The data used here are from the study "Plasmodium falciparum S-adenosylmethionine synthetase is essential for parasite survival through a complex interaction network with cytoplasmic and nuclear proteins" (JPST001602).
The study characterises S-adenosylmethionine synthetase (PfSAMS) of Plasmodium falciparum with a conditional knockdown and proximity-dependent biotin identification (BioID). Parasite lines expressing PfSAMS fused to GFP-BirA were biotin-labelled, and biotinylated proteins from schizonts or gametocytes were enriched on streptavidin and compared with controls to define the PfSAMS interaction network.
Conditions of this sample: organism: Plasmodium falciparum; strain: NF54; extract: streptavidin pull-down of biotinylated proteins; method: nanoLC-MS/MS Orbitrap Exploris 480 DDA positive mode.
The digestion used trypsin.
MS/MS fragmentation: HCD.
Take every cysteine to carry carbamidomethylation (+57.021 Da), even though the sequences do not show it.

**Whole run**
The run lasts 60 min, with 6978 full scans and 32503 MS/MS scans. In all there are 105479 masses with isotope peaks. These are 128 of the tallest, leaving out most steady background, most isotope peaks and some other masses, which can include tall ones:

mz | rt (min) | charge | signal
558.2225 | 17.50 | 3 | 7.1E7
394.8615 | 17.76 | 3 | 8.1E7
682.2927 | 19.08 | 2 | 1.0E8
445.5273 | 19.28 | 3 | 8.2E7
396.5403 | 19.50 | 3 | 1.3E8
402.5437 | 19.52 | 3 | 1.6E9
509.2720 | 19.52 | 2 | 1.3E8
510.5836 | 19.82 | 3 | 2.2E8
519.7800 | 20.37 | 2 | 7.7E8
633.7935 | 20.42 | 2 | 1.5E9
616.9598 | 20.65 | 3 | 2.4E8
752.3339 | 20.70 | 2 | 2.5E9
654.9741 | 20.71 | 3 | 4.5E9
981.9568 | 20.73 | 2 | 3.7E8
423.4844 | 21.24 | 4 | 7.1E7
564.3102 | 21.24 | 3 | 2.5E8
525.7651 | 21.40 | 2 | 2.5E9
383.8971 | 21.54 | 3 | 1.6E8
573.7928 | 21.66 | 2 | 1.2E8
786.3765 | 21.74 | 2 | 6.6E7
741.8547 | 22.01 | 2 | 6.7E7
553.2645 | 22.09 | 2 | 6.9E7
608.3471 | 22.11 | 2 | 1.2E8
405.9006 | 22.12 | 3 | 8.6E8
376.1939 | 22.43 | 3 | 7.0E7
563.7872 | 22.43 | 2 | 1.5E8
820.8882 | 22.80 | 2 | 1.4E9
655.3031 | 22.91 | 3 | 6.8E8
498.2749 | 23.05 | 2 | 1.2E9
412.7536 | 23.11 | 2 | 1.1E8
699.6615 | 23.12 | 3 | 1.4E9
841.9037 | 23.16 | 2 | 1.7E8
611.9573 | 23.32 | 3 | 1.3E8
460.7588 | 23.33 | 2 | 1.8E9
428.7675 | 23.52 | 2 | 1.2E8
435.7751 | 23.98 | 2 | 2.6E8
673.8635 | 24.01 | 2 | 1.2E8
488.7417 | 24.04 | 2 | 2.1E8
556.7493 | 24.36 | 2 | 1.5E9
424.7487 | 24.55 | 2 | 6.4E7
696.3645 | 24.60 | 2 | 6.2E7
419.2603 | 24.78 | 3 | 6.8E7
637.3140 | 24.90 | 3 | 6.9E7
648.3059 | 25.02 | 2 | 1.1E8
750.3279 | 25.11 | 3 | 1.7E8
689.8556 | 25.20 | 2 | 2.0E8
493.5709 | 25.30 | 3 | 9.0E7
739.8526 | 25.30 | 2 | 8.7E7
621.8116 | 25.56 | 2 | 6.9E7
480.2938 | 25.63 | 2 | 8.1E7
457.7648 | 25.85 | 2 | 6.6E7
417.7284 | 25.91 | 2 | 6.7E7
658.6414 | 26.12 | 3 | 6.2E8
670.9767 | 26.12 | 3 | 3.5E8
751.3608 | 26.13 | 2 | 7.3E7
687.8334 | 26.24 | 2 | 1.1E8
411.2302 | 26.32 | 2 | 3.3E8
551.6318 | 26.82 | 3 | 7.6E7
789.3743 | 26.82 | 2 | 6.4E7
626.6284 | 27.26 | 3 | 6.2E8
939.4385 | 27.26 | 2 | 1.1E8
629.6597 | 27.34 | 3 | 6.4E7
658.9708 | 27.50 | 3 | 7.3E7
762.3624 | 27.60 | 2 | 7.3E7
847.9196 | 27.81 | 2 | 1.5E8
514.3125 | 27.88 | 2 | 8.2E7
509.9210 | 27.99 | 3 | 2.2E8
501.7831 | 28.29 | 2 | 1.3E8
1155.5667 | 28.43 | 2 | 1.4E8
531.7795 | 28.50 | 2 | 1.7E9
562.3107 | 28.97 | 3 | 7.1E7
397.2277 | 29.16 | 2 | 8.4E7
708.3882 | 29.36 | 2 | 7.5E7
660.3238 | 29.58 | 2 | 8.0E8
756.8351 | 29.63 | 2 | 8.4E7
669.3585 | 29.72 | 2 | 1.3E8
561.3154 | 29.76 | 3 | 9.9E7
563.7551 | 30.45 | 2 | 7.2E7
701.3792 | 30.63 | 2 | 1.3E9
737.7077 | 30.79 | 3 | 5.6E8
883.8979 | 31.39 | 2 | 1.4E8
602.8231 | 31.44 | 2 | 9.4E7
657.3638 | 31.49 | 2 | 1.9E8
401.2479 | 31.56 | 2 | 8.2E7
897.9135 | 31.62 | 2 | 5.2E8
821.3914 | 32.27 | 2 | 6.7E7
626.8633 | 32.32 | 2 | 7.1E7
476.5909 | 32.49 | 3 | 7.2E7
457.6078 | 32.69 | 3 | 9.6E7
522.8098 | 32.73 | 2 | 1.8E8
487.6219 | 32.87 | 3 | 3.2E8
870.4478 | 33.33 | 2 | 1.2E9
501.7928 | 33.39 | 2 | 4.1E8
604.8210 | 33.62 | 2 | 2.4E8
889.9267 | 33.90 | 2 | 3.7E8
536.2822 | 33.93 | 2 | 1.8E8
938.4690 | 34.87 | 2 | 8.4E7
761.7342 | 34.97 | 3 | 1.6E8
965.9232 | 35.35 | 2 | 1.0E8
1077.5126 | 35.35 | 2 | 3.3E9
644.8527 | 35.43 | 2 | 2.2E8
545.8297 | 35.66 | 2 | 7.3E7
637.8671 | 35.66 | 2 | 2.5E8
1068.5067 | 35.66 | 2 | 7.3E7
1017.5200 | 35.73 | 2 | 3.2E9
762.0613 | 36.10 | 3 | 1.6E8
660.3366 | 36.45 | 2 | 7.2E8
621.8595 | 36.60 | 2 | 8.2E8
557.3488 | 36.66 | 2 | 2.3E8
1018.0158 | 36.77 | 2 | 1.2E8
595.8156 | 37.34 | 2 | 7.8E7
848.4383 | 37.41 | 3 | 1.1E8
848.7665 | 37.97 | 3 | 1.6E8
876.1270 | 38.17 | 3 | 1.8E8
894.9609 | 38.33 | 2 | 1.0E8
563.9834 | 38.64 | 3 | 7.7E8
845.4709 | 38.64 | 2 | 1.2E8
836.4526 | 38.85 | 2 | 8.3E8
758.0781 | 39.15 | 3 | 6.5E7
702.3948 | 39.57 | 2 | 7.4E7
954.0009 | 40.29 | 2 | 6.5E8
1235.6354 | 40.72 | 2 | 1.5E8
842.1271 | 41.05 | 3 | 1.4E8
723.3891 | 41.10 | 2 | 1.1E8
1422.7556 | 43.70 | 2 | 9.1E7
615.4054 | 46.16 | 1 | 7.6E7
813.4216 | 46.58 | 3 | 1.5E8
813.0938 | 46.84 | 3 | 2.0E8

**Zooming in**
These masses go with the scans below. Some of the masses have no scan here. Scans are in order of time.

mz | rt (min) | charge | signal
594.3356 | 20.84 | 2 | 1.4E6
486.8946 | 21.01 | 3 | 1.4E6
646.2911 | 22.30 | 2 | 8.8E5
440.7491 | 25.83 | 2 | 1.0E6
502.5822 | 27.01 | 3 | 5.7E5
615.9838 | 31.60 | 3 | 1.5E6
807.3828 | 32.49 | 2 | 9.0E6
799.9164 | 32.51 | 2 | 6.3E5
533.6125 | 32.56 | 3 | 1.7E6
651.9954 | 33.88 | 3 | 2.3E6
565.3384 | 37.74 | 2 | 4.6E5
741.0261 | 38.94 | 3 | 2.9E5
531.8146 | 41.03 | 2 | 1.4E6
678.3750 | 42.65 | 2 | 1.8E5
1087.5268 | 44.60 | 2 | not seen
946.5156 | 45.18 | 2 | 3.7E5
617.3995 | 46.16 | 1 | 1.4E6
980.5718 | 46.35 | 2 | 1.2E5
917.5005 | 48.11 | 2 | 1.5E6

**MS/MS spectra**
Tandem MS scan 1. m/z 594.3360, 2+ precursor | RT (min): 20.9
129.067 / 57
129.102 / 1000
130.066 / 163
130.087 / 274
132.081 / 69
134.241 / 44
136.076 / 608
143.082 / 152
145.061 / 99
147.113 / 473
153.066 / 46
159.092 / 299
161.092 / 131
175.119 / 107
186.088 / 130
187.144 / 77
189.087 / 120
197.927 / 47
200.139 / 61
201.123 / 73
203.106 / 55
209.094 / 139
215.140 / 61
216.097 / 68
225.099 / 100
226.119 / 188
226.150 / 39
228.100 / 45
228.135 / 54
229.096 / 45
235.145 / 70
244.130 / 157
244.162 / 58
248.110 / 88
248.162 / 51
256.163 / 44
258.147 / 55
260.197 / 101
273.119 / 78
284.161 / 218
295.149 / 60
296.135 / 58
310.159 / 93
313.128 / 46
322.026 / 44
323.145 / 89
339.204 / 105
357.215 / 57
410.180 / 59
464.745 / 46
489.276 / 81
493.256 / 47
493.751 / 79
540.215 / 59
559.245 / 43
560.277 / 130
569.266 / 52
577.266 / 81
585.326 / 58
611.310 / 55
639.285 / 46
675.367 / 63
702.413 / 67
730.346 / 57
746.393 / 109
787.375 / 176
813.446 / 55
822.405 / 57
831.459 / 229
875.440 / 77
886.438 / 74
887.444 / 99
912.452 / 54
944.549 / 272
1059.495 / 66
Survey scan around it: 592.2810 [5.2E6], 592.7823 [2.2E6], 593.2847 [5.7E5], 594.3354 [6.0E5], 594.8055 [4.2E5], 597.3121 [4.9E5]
Annotated peaks: 129.102 -> y1-H2O, 130.087 -> y1-NH3, 147.113 -> y1, 226.119 -> b2-H2O, 244.130 -> b2, 260.197 -> y2, 339.204 -> b3-H2O, 357.215 -> b3, 464.745 -> b8^2, 585.326 -> p-H2O^2, 702.413 -> y6, 813.446 -> y7-H2O, 831.459 -> y7, 944.549 -> y8
Potential peptides:
  DKLENLNTIK - almost certain, 98%

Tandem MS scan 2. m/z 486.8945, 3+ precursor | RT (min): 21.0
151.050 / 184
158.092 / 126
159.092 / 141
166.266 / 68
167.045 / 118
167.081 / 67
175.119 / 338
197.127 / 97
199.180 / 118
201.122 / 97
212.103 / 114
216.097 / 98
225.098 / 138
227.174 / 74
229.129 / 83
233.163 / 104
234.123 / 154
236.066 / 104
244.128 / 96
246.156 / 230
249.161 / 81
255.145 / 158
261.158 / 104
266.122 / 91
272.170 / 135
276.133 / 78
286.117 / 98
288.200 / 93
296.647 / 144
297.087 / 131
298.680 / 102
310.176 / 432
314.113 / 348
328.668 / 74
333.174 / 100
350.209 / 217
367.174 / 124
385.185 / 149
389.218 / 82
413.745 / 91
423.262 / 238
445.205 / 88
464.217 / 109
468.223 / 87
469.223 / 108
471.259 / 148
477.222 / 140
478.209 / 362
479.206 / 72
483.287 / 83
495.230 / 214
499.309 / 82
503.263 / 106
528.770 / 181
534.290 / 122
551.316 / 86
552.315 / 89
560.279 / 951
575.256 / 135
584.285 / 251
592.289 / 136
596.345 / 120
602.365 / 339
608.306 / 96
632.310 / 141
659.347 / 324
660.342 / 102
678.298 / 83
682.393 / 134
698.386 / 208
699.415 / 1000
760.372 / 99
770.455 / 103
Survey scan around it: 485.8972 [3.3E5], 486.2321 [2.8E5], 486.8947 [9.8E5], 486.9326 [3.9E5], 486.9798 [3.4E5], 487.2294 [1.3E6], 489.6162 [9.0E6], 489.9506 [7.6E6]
Annotated peaks: 310.176 -> y2, 413.745 -> y6^2, 423.262 -> y3, 471.259 -> y7^2, 528.770 -> y8^2, 534.290 -> y4-NH3, 551.316 -> y4, 575.256 -> b9^2, 584.285 -> y9-NH3^2, 698.386 -> y5
Potential peptides:
  NCQDDKFQIYK - almost certain, 99%
Apparently also in the isolation window: QTHQPPAPNSLIR (3+, m/z 486.93): 175.119 -> y1, 367.174 -> b3, 495.230 -> b4, 602.365 -> y5, 699.415 -> y6, 760.372 -> b7, 770.455 -> y7

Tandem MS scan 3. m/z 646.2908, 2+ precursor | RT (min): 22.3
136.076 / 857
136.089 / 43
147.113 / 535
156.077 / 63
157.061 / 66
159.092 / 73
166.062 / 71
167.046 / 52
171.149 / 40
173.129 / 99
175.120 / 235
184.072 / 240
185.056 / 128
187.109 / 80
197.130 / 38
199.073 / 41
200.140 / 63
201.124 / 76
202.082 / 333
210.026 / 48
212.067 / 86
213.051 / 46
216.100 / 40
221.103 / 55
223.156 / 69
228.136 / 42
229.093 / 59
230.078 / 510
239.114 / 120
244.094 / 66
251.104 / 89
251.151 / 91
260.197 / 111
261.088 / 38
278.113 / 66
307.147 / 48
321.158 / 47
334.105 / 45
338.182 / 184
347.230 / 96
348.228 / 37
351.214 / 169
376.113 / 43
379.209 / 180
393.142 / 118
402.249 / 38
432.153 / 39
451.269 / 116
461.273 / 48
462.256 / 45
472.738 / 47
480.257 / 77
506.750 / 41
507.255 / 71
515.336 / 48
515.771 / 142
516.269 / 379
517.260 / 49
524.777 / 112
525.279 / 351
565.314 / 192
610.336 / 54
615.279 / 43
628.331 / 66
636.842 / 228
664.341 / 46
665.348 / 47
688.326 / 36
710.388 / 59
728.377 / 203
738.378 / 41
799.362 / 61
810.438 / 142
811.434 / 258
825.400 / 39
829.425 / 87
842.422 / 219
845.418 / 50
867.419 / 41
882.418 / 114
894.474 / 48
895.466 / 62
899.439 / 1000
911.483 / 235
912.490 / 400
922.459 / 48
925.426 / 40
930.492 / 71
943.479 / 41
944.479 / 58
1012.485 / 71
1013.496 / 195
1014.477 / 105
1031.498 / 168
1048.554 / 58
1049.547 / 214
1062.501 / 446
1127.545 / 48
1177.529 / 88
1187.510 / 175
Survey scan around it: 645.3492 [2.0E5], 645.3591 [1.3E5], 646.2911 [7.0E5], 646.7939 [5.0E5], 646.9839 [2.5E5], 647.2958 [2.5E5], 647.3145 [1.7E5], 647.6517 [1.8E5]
Annotated peaks: 136.076 -> Y immonium, 175.120 -> y1, 202.082 -> a2, 212.067 -> b2-H2O, 213.051 -> b2-NH3, 230.078 -> b2, 321.158 -> y2-NH3, 338.182 -> y2, 376.113 -> b3-NH3, 393.142 -> b3, 432.153 -> b4-H2O, 451.269 -> y3, 565.314 -> y4, 728.377 -> y5, 825.400 -> y6-NH3, 842.422 -> y6, 882.418 -> y7-NH3, 899.439 -> y7, 1062.501 -> y8, 1177.529 -> y9
Potential peptides:
  NDYGNYNIYR - almost certain, 99%

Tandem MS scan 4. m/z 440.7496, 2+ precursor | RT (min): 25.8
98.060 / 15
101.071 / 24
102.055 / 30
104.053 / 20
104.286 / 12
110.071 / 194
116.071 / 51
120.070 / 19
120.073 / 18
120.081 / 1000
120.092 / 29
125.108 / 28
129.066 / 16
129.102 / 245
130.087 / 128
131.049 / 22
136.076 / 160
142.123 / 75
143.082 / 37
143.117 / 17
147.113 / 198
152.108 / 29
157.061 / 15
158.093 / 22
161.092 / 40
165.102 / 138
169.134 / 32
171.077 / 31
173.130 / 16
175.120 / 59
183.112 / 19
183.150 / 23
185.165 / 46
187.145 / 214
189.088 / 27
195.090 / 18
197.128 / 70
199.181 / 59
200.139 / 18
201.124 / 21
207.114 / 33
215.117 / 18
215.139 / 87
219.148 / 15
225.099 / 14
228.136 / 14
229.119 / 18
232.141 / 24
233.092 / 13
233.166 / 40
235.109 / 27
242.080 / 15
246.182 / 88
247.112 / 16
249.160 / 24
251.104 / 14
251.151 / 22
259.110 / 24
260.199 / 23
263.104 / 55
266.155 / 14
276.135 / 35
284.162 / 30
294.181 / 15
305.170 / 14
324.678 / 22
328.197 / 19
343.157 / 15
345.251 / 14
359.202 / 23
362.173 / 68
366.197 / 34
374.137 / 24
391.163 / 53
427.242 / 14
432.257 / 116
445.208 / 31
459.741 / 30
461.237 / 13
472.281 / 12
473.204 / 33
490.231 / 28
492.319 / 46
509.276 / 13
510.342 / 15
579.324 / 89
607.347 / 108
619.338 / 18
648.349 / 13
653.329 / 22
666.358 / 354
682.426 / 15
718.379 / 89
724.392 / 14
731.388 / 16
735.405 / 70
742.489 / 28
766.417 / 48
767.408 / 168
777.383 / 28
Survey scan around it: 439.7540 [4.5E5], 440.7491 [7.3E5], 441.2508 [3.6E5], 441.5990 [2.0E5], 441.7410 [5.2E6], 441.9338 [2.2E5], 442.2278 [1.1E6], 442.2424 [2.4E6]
Annotated peaks: 120.081 -> F immonium, 158.093 -> y1-NH3, 161.092 -> internal-TS-CO, 171.077 -> internal-TS-H2O, 173.130 -> internal-SL-CO, 175.120 -> y1, 183.112 -> internal-SL-H2O, 187.145 -> a2, 189.088 -> internal-TS, 197.128 -> b2-H2O, 201.124 -> internal-SL, 207.114 -> internal-SF-CO, 215.117 -> y2-NH3, 215.139 -> b2, 232.141 -> y2, 235.109 -> internal-SF, 284.162 -> b3-H2O, 324.678 -> y6-H2O^2, 328.197 -> y3-NH3, 432.257 -> y4, 579.324 -> y5, 648.349 -> y6-H2O, 666.358 -> y6, 767.408 -> y7
Potential peptides:
  LTSFSLGR - almost certain, 99%
Apparently also in the isolation window: FQDFVVK (2+, m/z 441.74): 147.113 -> y1, 246.182 -> y2, 276.135 -> b2, 345.251 -> y3, 391.163 -> b3, 492.319 -> y4, 607.347 -> y5, 735.405 -> y6

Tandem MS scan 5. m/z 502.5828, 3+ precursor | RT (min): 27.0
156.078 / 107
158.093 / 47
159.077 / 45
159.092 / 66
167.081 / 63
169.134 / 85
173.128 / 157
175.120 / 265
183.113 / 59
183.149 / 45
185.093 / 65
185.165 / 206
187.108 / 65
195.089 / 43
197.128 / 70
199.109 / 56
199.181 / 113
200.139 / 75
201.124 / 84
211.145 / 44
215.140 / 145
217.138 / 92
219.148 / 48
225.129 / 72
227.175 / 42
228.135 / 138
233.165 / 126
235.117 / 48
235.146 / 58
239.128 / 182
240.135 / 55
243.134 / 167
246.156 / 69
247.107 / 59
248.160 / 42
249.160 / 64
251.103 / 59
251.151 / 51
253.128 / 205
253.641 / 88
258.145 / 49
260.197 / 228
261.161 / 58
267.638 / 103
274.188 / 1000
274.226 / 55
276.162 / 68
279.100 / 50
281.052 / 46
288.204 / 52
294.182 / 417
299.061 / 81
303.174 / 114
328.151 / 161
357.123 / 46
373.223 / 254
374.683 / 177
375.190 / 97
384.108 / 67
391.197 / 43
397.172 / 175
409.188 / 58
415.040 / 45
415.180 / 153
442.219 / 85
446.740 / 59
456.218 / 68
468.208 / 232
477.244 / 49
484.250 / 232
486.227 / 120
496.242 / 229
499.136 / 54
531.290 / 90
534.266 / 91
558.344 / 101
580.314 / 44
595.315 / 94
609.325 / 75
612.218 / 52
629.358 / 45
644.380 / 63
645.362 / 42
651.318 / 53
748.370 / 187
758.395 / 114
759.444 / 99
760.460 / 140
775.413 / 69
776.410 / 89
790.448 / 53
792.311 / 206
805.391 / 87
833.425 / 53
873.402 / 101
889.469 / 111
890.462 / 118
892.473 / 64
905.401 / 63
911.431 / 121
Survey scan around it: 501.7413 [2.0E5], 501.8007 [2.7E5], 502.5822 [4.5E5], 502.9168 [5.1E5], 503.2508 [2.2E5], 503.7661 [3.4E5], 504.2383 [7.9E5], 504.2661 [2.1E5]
Annotated peaks: 199.109 -> a2, 239.128 -> b4^2, 267.638 -> b5^2, 294.182 -> y2, 374.683 -> b7^2, 391.197 -> y3-H2O, 456.218 -> b8^2, 477.244 -> b4, 496.242 -> y4, 534.266 -> b5, 595.315 -> y5, 748.370 -> b7, 873.402 -> y7, 911.431 -> b8
Potential peptides:
  PELHGVDYVSDFK - almost certain, 99%

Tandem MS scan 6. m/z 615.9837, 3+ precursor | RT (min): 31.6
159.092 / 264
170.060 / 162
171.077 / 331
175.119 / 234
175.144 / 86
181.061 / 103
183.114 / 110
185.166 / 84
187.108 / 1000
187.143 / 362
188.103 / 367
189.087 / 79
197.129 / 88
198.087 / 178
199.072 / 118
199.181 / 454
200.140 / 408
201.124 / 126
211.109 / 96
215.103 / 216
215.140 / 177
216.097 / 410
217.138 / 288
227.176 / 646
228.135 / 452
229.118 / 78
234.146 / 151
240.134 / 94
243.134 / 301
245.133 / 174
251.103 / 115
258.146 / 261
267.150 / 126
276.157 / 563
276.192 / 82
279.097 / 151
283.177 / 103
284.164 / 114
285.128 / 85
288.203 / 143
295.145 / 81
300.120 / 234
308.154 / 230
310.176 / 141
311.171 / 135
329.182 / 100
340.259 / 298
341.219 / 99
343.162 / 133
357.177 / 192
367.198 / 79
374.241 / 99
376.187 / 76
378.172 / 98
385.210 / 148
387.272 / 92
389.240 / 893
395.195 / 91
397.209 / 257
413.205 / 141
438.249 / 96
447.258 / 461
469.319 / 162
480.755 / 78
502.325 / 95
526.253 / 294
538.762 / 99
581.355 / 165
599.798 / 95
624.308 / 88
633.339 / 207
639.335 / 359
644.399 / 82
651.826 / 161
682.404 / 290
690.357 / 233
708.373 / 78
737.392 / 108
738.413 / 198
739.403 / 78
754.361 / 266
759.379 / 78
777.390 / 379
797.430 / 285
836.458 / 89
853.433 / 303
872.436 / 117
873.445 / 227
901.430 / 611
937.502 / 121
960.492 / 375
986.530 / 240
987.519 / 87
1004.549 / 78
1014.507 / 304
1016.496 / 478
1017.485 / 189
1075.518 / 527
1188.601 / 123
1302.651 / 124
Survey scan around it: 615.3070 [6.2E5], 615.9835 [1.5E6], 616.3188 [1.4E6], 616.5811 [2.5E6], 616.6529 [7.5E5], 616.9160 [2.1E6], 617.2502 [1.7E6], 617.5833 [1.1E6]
Annotated peaks: 175.119 -> y1, 189.087 -> a2, 199.072 -> b2-H2O, 288.203 -> y2, 300.120 -> b3-H2O, 387.272 -> y3, 413.205 -> b4-H2O, 480.755 -> y8^2, 581.355 -> y5, 651.826 -> y11^2, 682.404 -> y6, 708.373 -> y12^2, 797.430 -> y7, 960.492 -> y8, 1075.518 -> y9, 1188.601 -> y10, 1302.651 -> y11
Potential peptides:
  ESTIINLDYDTGHVLR - almost certain, 99%
Apparently also in the isolation window: NTLFDLEYSK (2+, m/z 615.31): 216.097 -> b2, 234.146 -> y2, 329.182 -> b3, 397.209 -> y3, 526.253 -> y4, 639.335 -> y5, 754.361 -> y6, 901.430 -> y7

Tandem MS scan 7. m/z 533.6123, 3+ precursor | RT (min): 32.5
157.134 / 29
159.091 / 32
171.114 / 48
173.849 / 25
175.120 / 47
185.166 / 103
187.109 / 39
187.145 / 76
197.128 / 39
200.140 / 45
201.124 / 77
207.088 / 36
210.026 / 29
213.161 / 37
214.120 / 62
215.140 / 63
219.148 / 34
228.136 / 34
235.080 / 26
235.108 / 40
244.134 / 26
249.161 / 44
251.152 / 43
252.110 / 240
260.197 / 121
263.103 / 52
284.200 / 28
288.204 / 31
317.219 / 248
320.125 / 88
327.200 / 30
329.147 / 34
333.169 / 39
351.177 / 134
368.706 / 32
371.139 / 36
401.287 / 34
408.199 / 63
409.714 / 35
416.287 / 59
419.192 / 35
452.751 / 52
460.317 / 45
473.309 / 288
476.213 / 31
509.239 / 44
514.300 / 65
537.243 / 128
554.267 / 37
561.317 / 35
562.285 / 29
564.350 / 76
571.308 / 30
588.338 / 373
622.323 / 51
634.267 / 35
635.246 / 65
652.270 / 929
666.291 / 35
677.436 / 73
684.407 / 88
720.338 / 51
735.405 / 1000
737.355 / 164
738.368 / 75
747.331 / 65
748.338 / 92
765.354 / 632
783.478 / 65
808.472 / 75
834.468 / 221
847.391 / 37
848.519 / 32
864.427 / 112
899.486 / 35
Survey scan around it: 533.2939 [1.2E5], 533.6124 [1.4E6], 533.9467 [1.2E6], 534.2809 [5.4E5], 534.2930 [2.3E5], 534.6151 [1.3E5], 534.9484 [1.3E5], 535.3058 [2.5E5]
Annotated peaks: 171.114 -> internal-GL, 185.166 -> internal-LV-CO, 213.161 -> internal-LV, 214.120 -> internal-NV, 235.080 -> b2-NH3, 235.108 -> internal-FD-CO, 252.110 -> b2, 260.197 -> y2, 263.103 -> internal-FD, 317.219 -> y3, 320.125 -> internal-FDG, 327.200 -> internal-GVGL, 329.147 -> internal-DGVG, 333.169 -> b3-H2O, 351.177 -> b3, 408.199 -> b4, 416.287 -> y4, 419.192 -> internal-VFDG, 473.309 -> y5, 537.243 -> b5, 571.308 -> y6-NH3, 588.338 -> y6, 635.246 -> b6-NH3, 652.270 -> b6, 735.405 -> y7, 737.355 -> a7, 765.354 -> b7, 834.468 -> y8, 847.391 -> b8-NH3, 864.427 -> b8
Potential peptides:
  HNVGEDLVFDGVGLK - almost certain, 99%

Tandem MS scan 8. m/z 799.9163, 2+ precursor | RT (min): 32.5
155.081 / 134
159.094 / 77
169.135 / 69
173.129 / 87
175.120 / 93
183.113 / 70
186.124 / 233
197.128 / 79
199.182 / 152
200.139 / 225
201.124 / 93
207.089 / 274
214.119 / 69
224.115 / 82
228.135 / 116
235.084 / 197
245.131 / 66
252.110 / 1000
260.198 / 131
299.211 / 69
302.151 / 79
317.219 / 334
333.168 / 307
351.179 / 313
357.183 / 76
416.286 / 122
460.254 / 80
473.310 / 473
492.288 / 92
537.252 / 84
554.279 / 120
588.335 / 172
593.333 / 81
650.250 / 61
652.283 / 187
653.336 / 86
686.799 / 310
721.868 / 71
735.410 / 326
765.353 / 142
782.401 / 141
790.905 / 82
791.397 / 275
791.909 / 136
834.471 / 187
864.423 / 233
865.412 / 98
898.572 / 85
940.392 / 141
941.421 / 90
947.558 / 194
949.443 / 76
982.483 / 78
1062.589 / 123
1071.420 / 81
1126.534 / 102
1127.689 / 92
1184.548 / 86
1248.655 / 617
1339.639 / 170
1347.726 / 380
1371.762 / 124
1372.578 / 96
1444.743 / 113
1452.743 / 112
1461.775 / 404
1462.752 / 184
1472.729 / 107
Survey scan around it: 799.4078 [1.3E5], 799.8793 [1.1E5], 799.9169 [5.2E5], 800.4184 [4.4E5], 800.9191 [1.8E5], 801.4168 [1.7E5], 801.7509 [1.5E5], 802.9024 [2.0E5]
Same neutral mass as scan 7, at another charge and at about the same time. The peaks in common include scan 7's b8, y2, y3, y4, y5, y6, y7 and y8.
Annotated peaks: 186.124 -> internal-NV-CO, 214.119 -> internal-NV, 224.115 -> a2, 235.084 -> b2-NH3, 252.110 -> b2, 260.198 -> y2, 299.211 -> y3-H2O, 317.219 -> y3, 333.168 -> b3-H2O, 351.179 -> b3, 416.286 -> y4, 473.310 -> y5, 537.252 -> b5, 588.335 -> y6, 735.410 -> y7, 765.353 -> b7, 790.905 -> p-H2O^2, 791.397 -> p-NH3^2, 834.471 -> y8, 864.423 -> b8, 947.558 -> y9, 1062.589 -> y10, 1126.534 -> b10, 1248.655 -> y12, 1339.639 -> b13, 1347.726 -> y13, 1444.743 -> y14-NH3, 1461.775 -> y14
Potential peptides:
  HNVGEDLVFDGVGLK - almost certain, 99%

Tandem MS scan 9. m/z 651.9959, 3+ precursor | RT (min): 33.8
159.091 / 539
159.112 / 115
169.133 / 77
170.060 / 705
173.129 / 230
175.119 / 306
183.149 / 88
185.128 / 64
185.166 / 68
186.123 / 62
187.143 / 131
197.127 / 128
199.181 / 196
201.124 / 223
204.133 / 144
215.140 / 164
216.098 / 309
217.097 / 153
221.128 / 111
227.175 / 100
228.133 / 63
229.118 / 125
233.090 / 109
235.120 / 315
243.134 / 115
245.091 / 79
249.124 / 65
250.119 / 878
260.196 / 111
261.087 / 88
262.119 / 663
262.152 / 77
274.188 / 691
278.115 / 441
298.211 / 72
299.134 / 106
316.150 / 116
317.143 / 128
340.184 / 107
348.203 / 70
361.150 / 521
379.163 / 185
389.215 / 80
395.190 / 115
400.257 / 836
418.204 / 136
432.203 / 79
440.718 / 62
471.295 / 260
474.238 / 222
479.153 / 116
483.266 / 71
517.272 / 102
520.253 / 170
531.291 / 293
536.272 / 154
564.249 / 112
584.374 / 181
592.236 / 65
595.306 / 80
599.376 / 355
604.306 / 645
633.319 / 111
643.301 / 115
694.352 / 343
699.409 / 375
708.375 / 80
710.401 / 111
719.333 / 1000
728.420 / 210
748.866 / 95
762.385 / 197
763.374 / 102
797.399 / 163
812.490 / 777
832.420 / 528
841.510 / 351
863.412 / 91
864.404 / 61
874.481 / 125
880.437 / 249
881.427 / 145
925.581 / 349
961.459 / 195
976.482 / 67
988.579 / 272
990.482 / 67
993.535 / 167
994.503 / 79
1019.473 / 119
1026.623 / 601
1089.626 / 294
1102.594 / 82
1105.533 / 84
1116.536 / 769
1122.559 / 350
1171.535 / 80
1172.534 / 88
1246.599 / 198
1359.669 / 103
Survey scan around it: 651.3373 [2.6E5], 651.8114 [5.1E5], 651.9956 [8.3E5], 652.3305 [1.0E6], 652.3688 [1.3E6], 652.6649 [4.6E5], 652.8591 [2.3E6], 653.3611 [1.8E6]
Annotated peaks: 175.119 -> y1, 245.091 -> b2-NH3, 262.119 -> b2, 274.188 -> y2, 316.150 -> internal-IDS, 348.203 -> internal-PHI, 389.215 -> y3, 432.203 -> b8-NH3^2, 440.718 -> b8^2, 517.272 -> y4, 520.253 -> internal-PHIGD, 595.306 -> b5, 604.306 -> y5, 708.375 -> b6, 719.333 -> y6, 748.866 -> y13^2, 797.399 -> y14^2, 832.420 -> y7, 863.412 -> b8-NH3, 880.437 -> b8, 881.427 -> b16-H2O^2, 961.459 -> y8, 976.482 -> b9-NH3, 993.535 -> b9, 1105.533 -> b10-NH3, 1122.559 -> b10, 1172.534 -> y10-NH3, 1246.599 -> y11, 1359.669 -> y12
Potential peptides:
  FNVPHIGDIEIDSQDVR - almost certain, 99%
Apparently also in the isolation window: NYTIIDIAPVGK (2+, m/z 652.37): 204.133 -> y2, 278.115 -> b2, 379.163 -> b3, 400.257 -> y4, 471.295 -> y5, 584.374 -> y6, 699.409 -> y7, 812.490 -> y8, 1026.623 -> y10

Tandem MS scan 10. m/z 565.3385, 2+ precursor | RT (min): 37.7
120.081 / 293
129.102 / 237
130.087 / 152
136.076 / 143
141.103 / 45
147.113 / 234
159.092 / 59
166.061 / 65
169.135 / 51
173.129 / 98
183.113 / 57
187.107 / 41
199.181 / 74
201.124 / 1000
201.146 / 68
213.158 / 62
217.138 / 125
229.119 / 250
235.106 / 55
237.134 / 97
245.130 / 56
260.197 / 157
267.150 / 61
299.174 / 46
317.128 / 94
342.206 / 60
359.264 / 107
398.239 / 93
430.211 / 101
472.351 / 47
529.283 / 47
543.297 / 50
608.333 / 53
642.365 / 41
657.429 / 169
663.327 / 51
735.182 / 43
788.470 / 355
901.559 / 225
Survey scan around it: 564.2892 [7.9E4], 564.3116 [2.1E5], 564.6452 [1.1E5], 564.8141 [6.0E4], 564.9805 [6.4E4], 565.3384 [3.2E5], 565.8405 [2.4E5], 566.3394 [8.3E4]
Annotated peaks: 129.102 -> y1-H2O, 130.087 -> y1-NH3, 147.113 -> y1, 201.124 -> a2, 213.158 -> internal-LV, 217.138 -> internal-IM-CO, 229.119 -> b2, 245.130 -> internal-IM, 260.197 -> y2, 299.174 -> internal-NAL, 317.128 -> internal-MNA, 342.206 -> b3, 359.264 -> y3, 398.239 -> internal-NALV, 430.211 -> internal-IMNA, 472.351 -> y4, 657.429 -> y6, 788.470 -> y7, 901.559 -> y8
Potential peptides:
  DIIMNALVLK - almost certain, 99%

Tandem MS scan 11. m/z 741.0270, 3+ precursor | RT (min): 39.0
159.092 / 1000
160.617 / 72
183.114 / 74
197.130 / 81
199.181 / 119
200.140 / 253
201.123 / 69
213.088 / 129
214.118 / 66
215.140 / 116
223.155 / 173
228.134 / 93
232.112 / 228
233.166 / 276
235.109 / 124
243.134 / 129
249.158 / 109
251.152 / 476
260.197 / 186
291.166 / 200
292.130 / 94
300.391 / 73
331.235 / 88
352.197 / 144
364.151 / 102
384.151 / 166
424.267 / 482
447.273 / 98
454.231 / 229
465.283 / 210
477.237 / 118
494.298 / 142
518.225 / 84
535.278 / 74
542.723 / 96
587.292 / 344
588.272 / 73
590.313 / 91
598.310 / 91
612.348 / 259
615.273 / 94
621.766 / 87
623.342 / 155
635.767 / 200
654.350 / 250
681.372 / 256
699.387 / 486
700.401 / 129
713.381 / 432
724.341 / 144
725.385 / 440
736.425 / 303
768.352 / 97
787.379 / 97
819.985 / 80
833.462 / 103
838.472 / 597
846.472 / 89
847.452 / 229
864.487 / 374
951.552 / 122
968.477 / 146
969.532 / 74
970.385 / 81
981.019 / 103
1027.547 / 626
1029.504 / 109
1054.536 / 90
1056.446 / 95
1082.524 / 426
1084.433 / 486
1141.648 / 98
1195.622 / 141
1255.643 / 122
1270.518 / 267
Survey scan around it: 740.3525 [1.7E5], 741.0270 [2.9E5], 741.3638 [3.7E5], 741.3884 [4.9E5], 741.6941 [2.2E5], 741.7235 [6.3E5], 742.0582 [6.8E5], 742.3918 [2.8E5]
Annotated peaks: 159.092 -> W immonium, 232.112 -> a2, 291.166 -> y3, 454.231 -> y4, 542.723 -> b9^2, 635.767 -> b10^2, 654.350 -> y6, 725.385 -> y7, 838.472 -> y8, 951.552 -> y9, 970.385 -> b8, 1056.446 -> a9, 1084.433 -> b9, 1270.518 -> b10
Potential peptides:
  CVDIHESENWILASLYSGK - highly likely, 90%
Apparently also in the isolation window: HLTIFSPDGNLYQIEYAIK (3+, m/z 741.39): 251.152 -> b2, 260.197 -> y2, 331.235 -> y3, 352.197 -> b3, 465.283 -> b4, 494.298 -> y4, 612.348 -> b5, 623.342 -> y5, 699.387 -> b6, 736.425 -> y6, 864.487 -> y7, 1027.547 -> y8, 1082.524 -> b10

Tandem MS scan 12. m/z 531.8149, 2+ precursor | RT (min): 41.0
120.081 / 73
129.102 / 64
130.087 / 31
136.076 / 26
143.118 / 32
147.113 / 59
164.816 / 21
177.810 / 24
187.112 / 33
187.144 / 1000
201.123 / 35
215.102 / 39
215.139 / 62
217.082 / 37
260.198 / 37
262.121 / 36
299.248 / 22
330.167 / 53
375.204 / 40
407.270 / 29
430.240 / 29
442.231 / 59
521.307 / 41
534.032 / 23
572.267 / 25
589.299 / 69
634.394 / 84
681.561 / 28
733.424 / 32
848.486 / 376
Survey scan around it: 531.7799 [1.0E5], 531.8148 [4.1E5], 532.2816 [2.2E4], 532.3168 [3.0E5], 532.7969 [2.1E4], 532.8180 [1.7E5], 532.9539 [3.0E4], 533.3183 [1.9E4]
Annotated peaks: 120.081 -> F immonium, 129.102 -> y1-H2O, 130.087 -> y1-NH3, 147.113 -> y1, 187.144 -> a2, 215.102 -> internal-DV, 215.139 -> b2, 260.198 -> y2, 262.121 -> internal-NF, 330.167 -> b3, 375.204 -> internal-LNF, 407.270 -> y3, 442.231 -> internal-DVLN, 521.307 -> y4, 634.394 -> y5, 848.486 -> y7
Potential peptides:
  TIDVLNFLK - almost certain, 99%

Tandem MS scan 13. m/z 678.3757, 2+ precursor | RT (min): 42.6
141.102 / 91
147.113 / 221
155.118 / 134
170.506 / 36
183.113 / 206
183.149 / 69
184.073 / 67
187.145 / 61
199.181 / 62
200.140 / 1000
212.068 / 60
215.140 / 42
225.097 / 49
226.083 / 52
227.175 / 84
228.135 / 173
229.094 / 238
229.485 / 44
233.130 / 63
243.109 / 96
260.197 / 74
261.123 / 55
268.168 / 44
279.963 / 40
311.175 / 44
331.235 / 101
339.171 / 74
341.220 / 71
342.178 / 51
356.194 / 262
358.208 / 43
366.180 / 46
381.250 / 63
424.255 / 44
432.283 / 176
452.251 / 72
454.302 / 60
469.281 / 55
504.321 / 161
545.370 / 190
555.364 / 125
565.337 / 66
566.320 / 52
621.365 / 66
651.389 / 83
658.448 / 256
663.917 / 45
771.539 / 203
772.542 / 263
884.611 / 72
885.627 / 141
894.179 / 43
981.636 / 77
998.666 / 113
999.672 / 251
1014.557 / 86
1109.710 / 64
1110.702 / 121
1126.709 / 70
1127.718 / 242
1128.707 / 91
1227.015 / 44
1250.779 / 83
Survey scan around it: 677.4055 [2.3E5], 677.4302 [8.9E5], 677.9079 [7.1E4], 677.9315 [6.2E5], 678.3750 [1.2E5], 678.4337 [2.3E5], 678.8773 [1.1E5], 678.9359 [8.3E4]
Annotated peaks: 147.113 -> y1, 212.068 -> b2-NH3, 229.094 -> b2, 342.178 -> b3, 504.321 -> y4, 651.389 -> y5, 1014.557 -> y8
Potential peptides:
  NNISYIFPLFK - highly likely, 90%
Apparently also in the isolation window: NLQNLLILTAIK (2+, m/z 677.43): 228.135 -> b2, 260.197 -> y2, 331.235 -> y3, 356.194 -> b3, 432.283 -> y4, 545.370 -> y5, 658.448 -> y6, 771.539 -> y7, 998.666 -> y9

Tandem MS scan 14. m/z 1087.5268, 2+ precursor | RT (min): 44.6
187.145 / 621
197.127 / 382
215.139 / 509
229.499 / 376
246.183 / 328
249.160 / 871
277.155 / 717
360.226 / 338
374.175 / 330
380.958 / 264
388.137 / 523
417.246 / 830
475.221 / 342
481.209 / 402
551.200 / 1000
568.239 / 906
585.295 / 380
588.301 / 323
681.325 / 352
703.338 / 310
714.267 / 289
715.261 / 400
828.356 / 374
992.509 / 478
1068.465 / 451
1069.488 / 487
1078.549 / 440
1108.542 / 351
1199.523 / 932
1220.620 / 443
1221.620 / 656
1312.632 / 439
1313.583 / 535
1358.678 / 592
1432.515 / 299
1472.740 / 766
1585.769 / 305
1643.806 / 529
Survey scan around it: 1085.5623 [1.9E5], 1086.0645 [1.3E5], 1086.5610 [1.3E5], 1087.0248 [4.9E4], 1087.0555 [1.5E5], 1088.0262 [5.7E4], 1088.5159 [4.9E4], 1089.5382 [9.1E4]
Annotated peaks: 249.160 -> a2, 277.155 -> b2, 481.209 -> y4, 568.239 -> y5, 681.325 -> y6, 1199.523 -> y10
Potential peptides:
  YLLDGADLLMCNLISSCSK as its M+1 isotope - highly likely, 90%

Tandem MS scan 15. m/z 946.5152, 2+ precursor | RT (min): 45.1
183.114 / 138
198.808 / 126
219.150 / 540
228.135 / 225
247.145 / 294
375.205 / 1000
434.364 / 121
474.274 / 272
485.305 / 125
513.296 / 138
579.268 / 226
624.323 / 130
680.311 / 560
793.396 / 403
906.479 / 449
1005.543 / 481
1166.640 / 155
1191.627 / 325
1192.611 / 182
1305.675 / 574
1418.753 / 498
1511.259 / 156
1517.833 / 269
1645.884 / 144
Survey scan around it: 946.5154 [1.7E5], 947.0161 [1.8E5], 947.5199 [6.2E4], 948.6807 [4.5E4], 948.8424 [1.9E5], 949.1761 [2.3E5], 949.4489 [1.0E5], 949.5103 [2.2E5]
Annotated peaks: 219.150 -> a2, 228.135 -> internal-VQ, 247.145 -> b2, 375.205 -> b3, 474.274 -> b4, 579.268 -> y5, 680.311 -> y6, 793.396 -> y7, 906.479 -> y8, 1005.543 -> y9, 1191.627 -> y10, 1305.675 -> y11, 1418.753 -> y12, 1517.833 -> y13, 1645.884 -> y14
Potential peptides:
  FVQVLNWVLLTSDETK - almost certain, 99%

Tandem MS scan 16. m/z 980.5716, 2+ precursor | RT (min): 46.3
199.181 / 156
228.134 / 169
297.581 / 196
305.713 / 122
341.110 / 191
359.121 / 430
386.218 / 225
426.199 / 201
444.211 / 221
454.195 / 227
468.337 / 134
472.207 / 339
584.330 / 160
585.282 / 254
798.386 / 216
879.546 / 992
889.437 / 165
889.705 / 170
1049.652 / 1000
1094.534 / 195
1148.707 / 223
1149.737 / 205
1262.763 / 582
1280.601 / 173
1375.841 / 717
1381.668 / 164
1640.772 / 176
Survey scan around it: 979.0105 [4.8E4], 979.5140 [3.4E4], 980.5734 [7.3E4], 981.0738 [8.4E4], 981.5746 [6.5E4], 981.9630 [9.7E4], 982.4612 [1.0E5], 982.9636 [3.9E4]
Annotated peaks: 228.134 -> internal-NL, 341.110 -> b3-H2O, 359.121 -> b3, 386.218 -> y3, 444.211 -> a4, 454.195 -> b4-H2O, 472.207 -> b4, 879.546 -> y8, 1049.652 -> y10, 1262.763 -> y12, 1375.841 -> y13
Potential peptides:
  EDNLIINVGIPLGLLPNR - highly likely, 90%

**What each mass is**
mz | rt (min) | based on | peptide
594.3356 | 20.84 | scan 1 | DKLENLNTIK
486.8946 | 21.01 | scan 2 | NCQDDKFQIYK
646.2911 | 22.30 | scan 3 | NDYGNYNIYR
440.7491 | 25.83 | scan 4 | LTSFSLGR
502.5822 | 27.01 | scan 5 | PELHGVDYVSDFK
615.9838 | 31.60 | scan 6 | ESTIINLDYDTGHVLR
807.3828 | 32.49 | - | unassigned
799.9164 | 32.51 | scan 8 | HNVGEDLVFDGVGLK
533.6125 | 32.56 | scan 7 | HNVGEDLVFDGVGLK
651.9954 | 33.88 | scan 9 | FNVPHIGDIEIDSQDVR
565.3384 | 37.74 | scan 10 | DIIMNALVLK
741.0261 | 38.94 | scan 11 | CVDIHESENWILASLYSGK
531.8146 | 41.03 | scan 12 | TIDVLNFLK
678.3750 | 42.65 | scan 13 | NNISYIFPLFK
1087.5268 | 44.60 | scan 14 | YLLDGADLLMCNLISSCSK as its M+1 isotope
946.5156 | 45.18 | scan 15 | FVQVLNWVLLTSDETK
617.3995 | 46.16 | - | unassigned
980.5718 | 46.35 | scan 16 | EDNLIINVGIPLGLLPNR
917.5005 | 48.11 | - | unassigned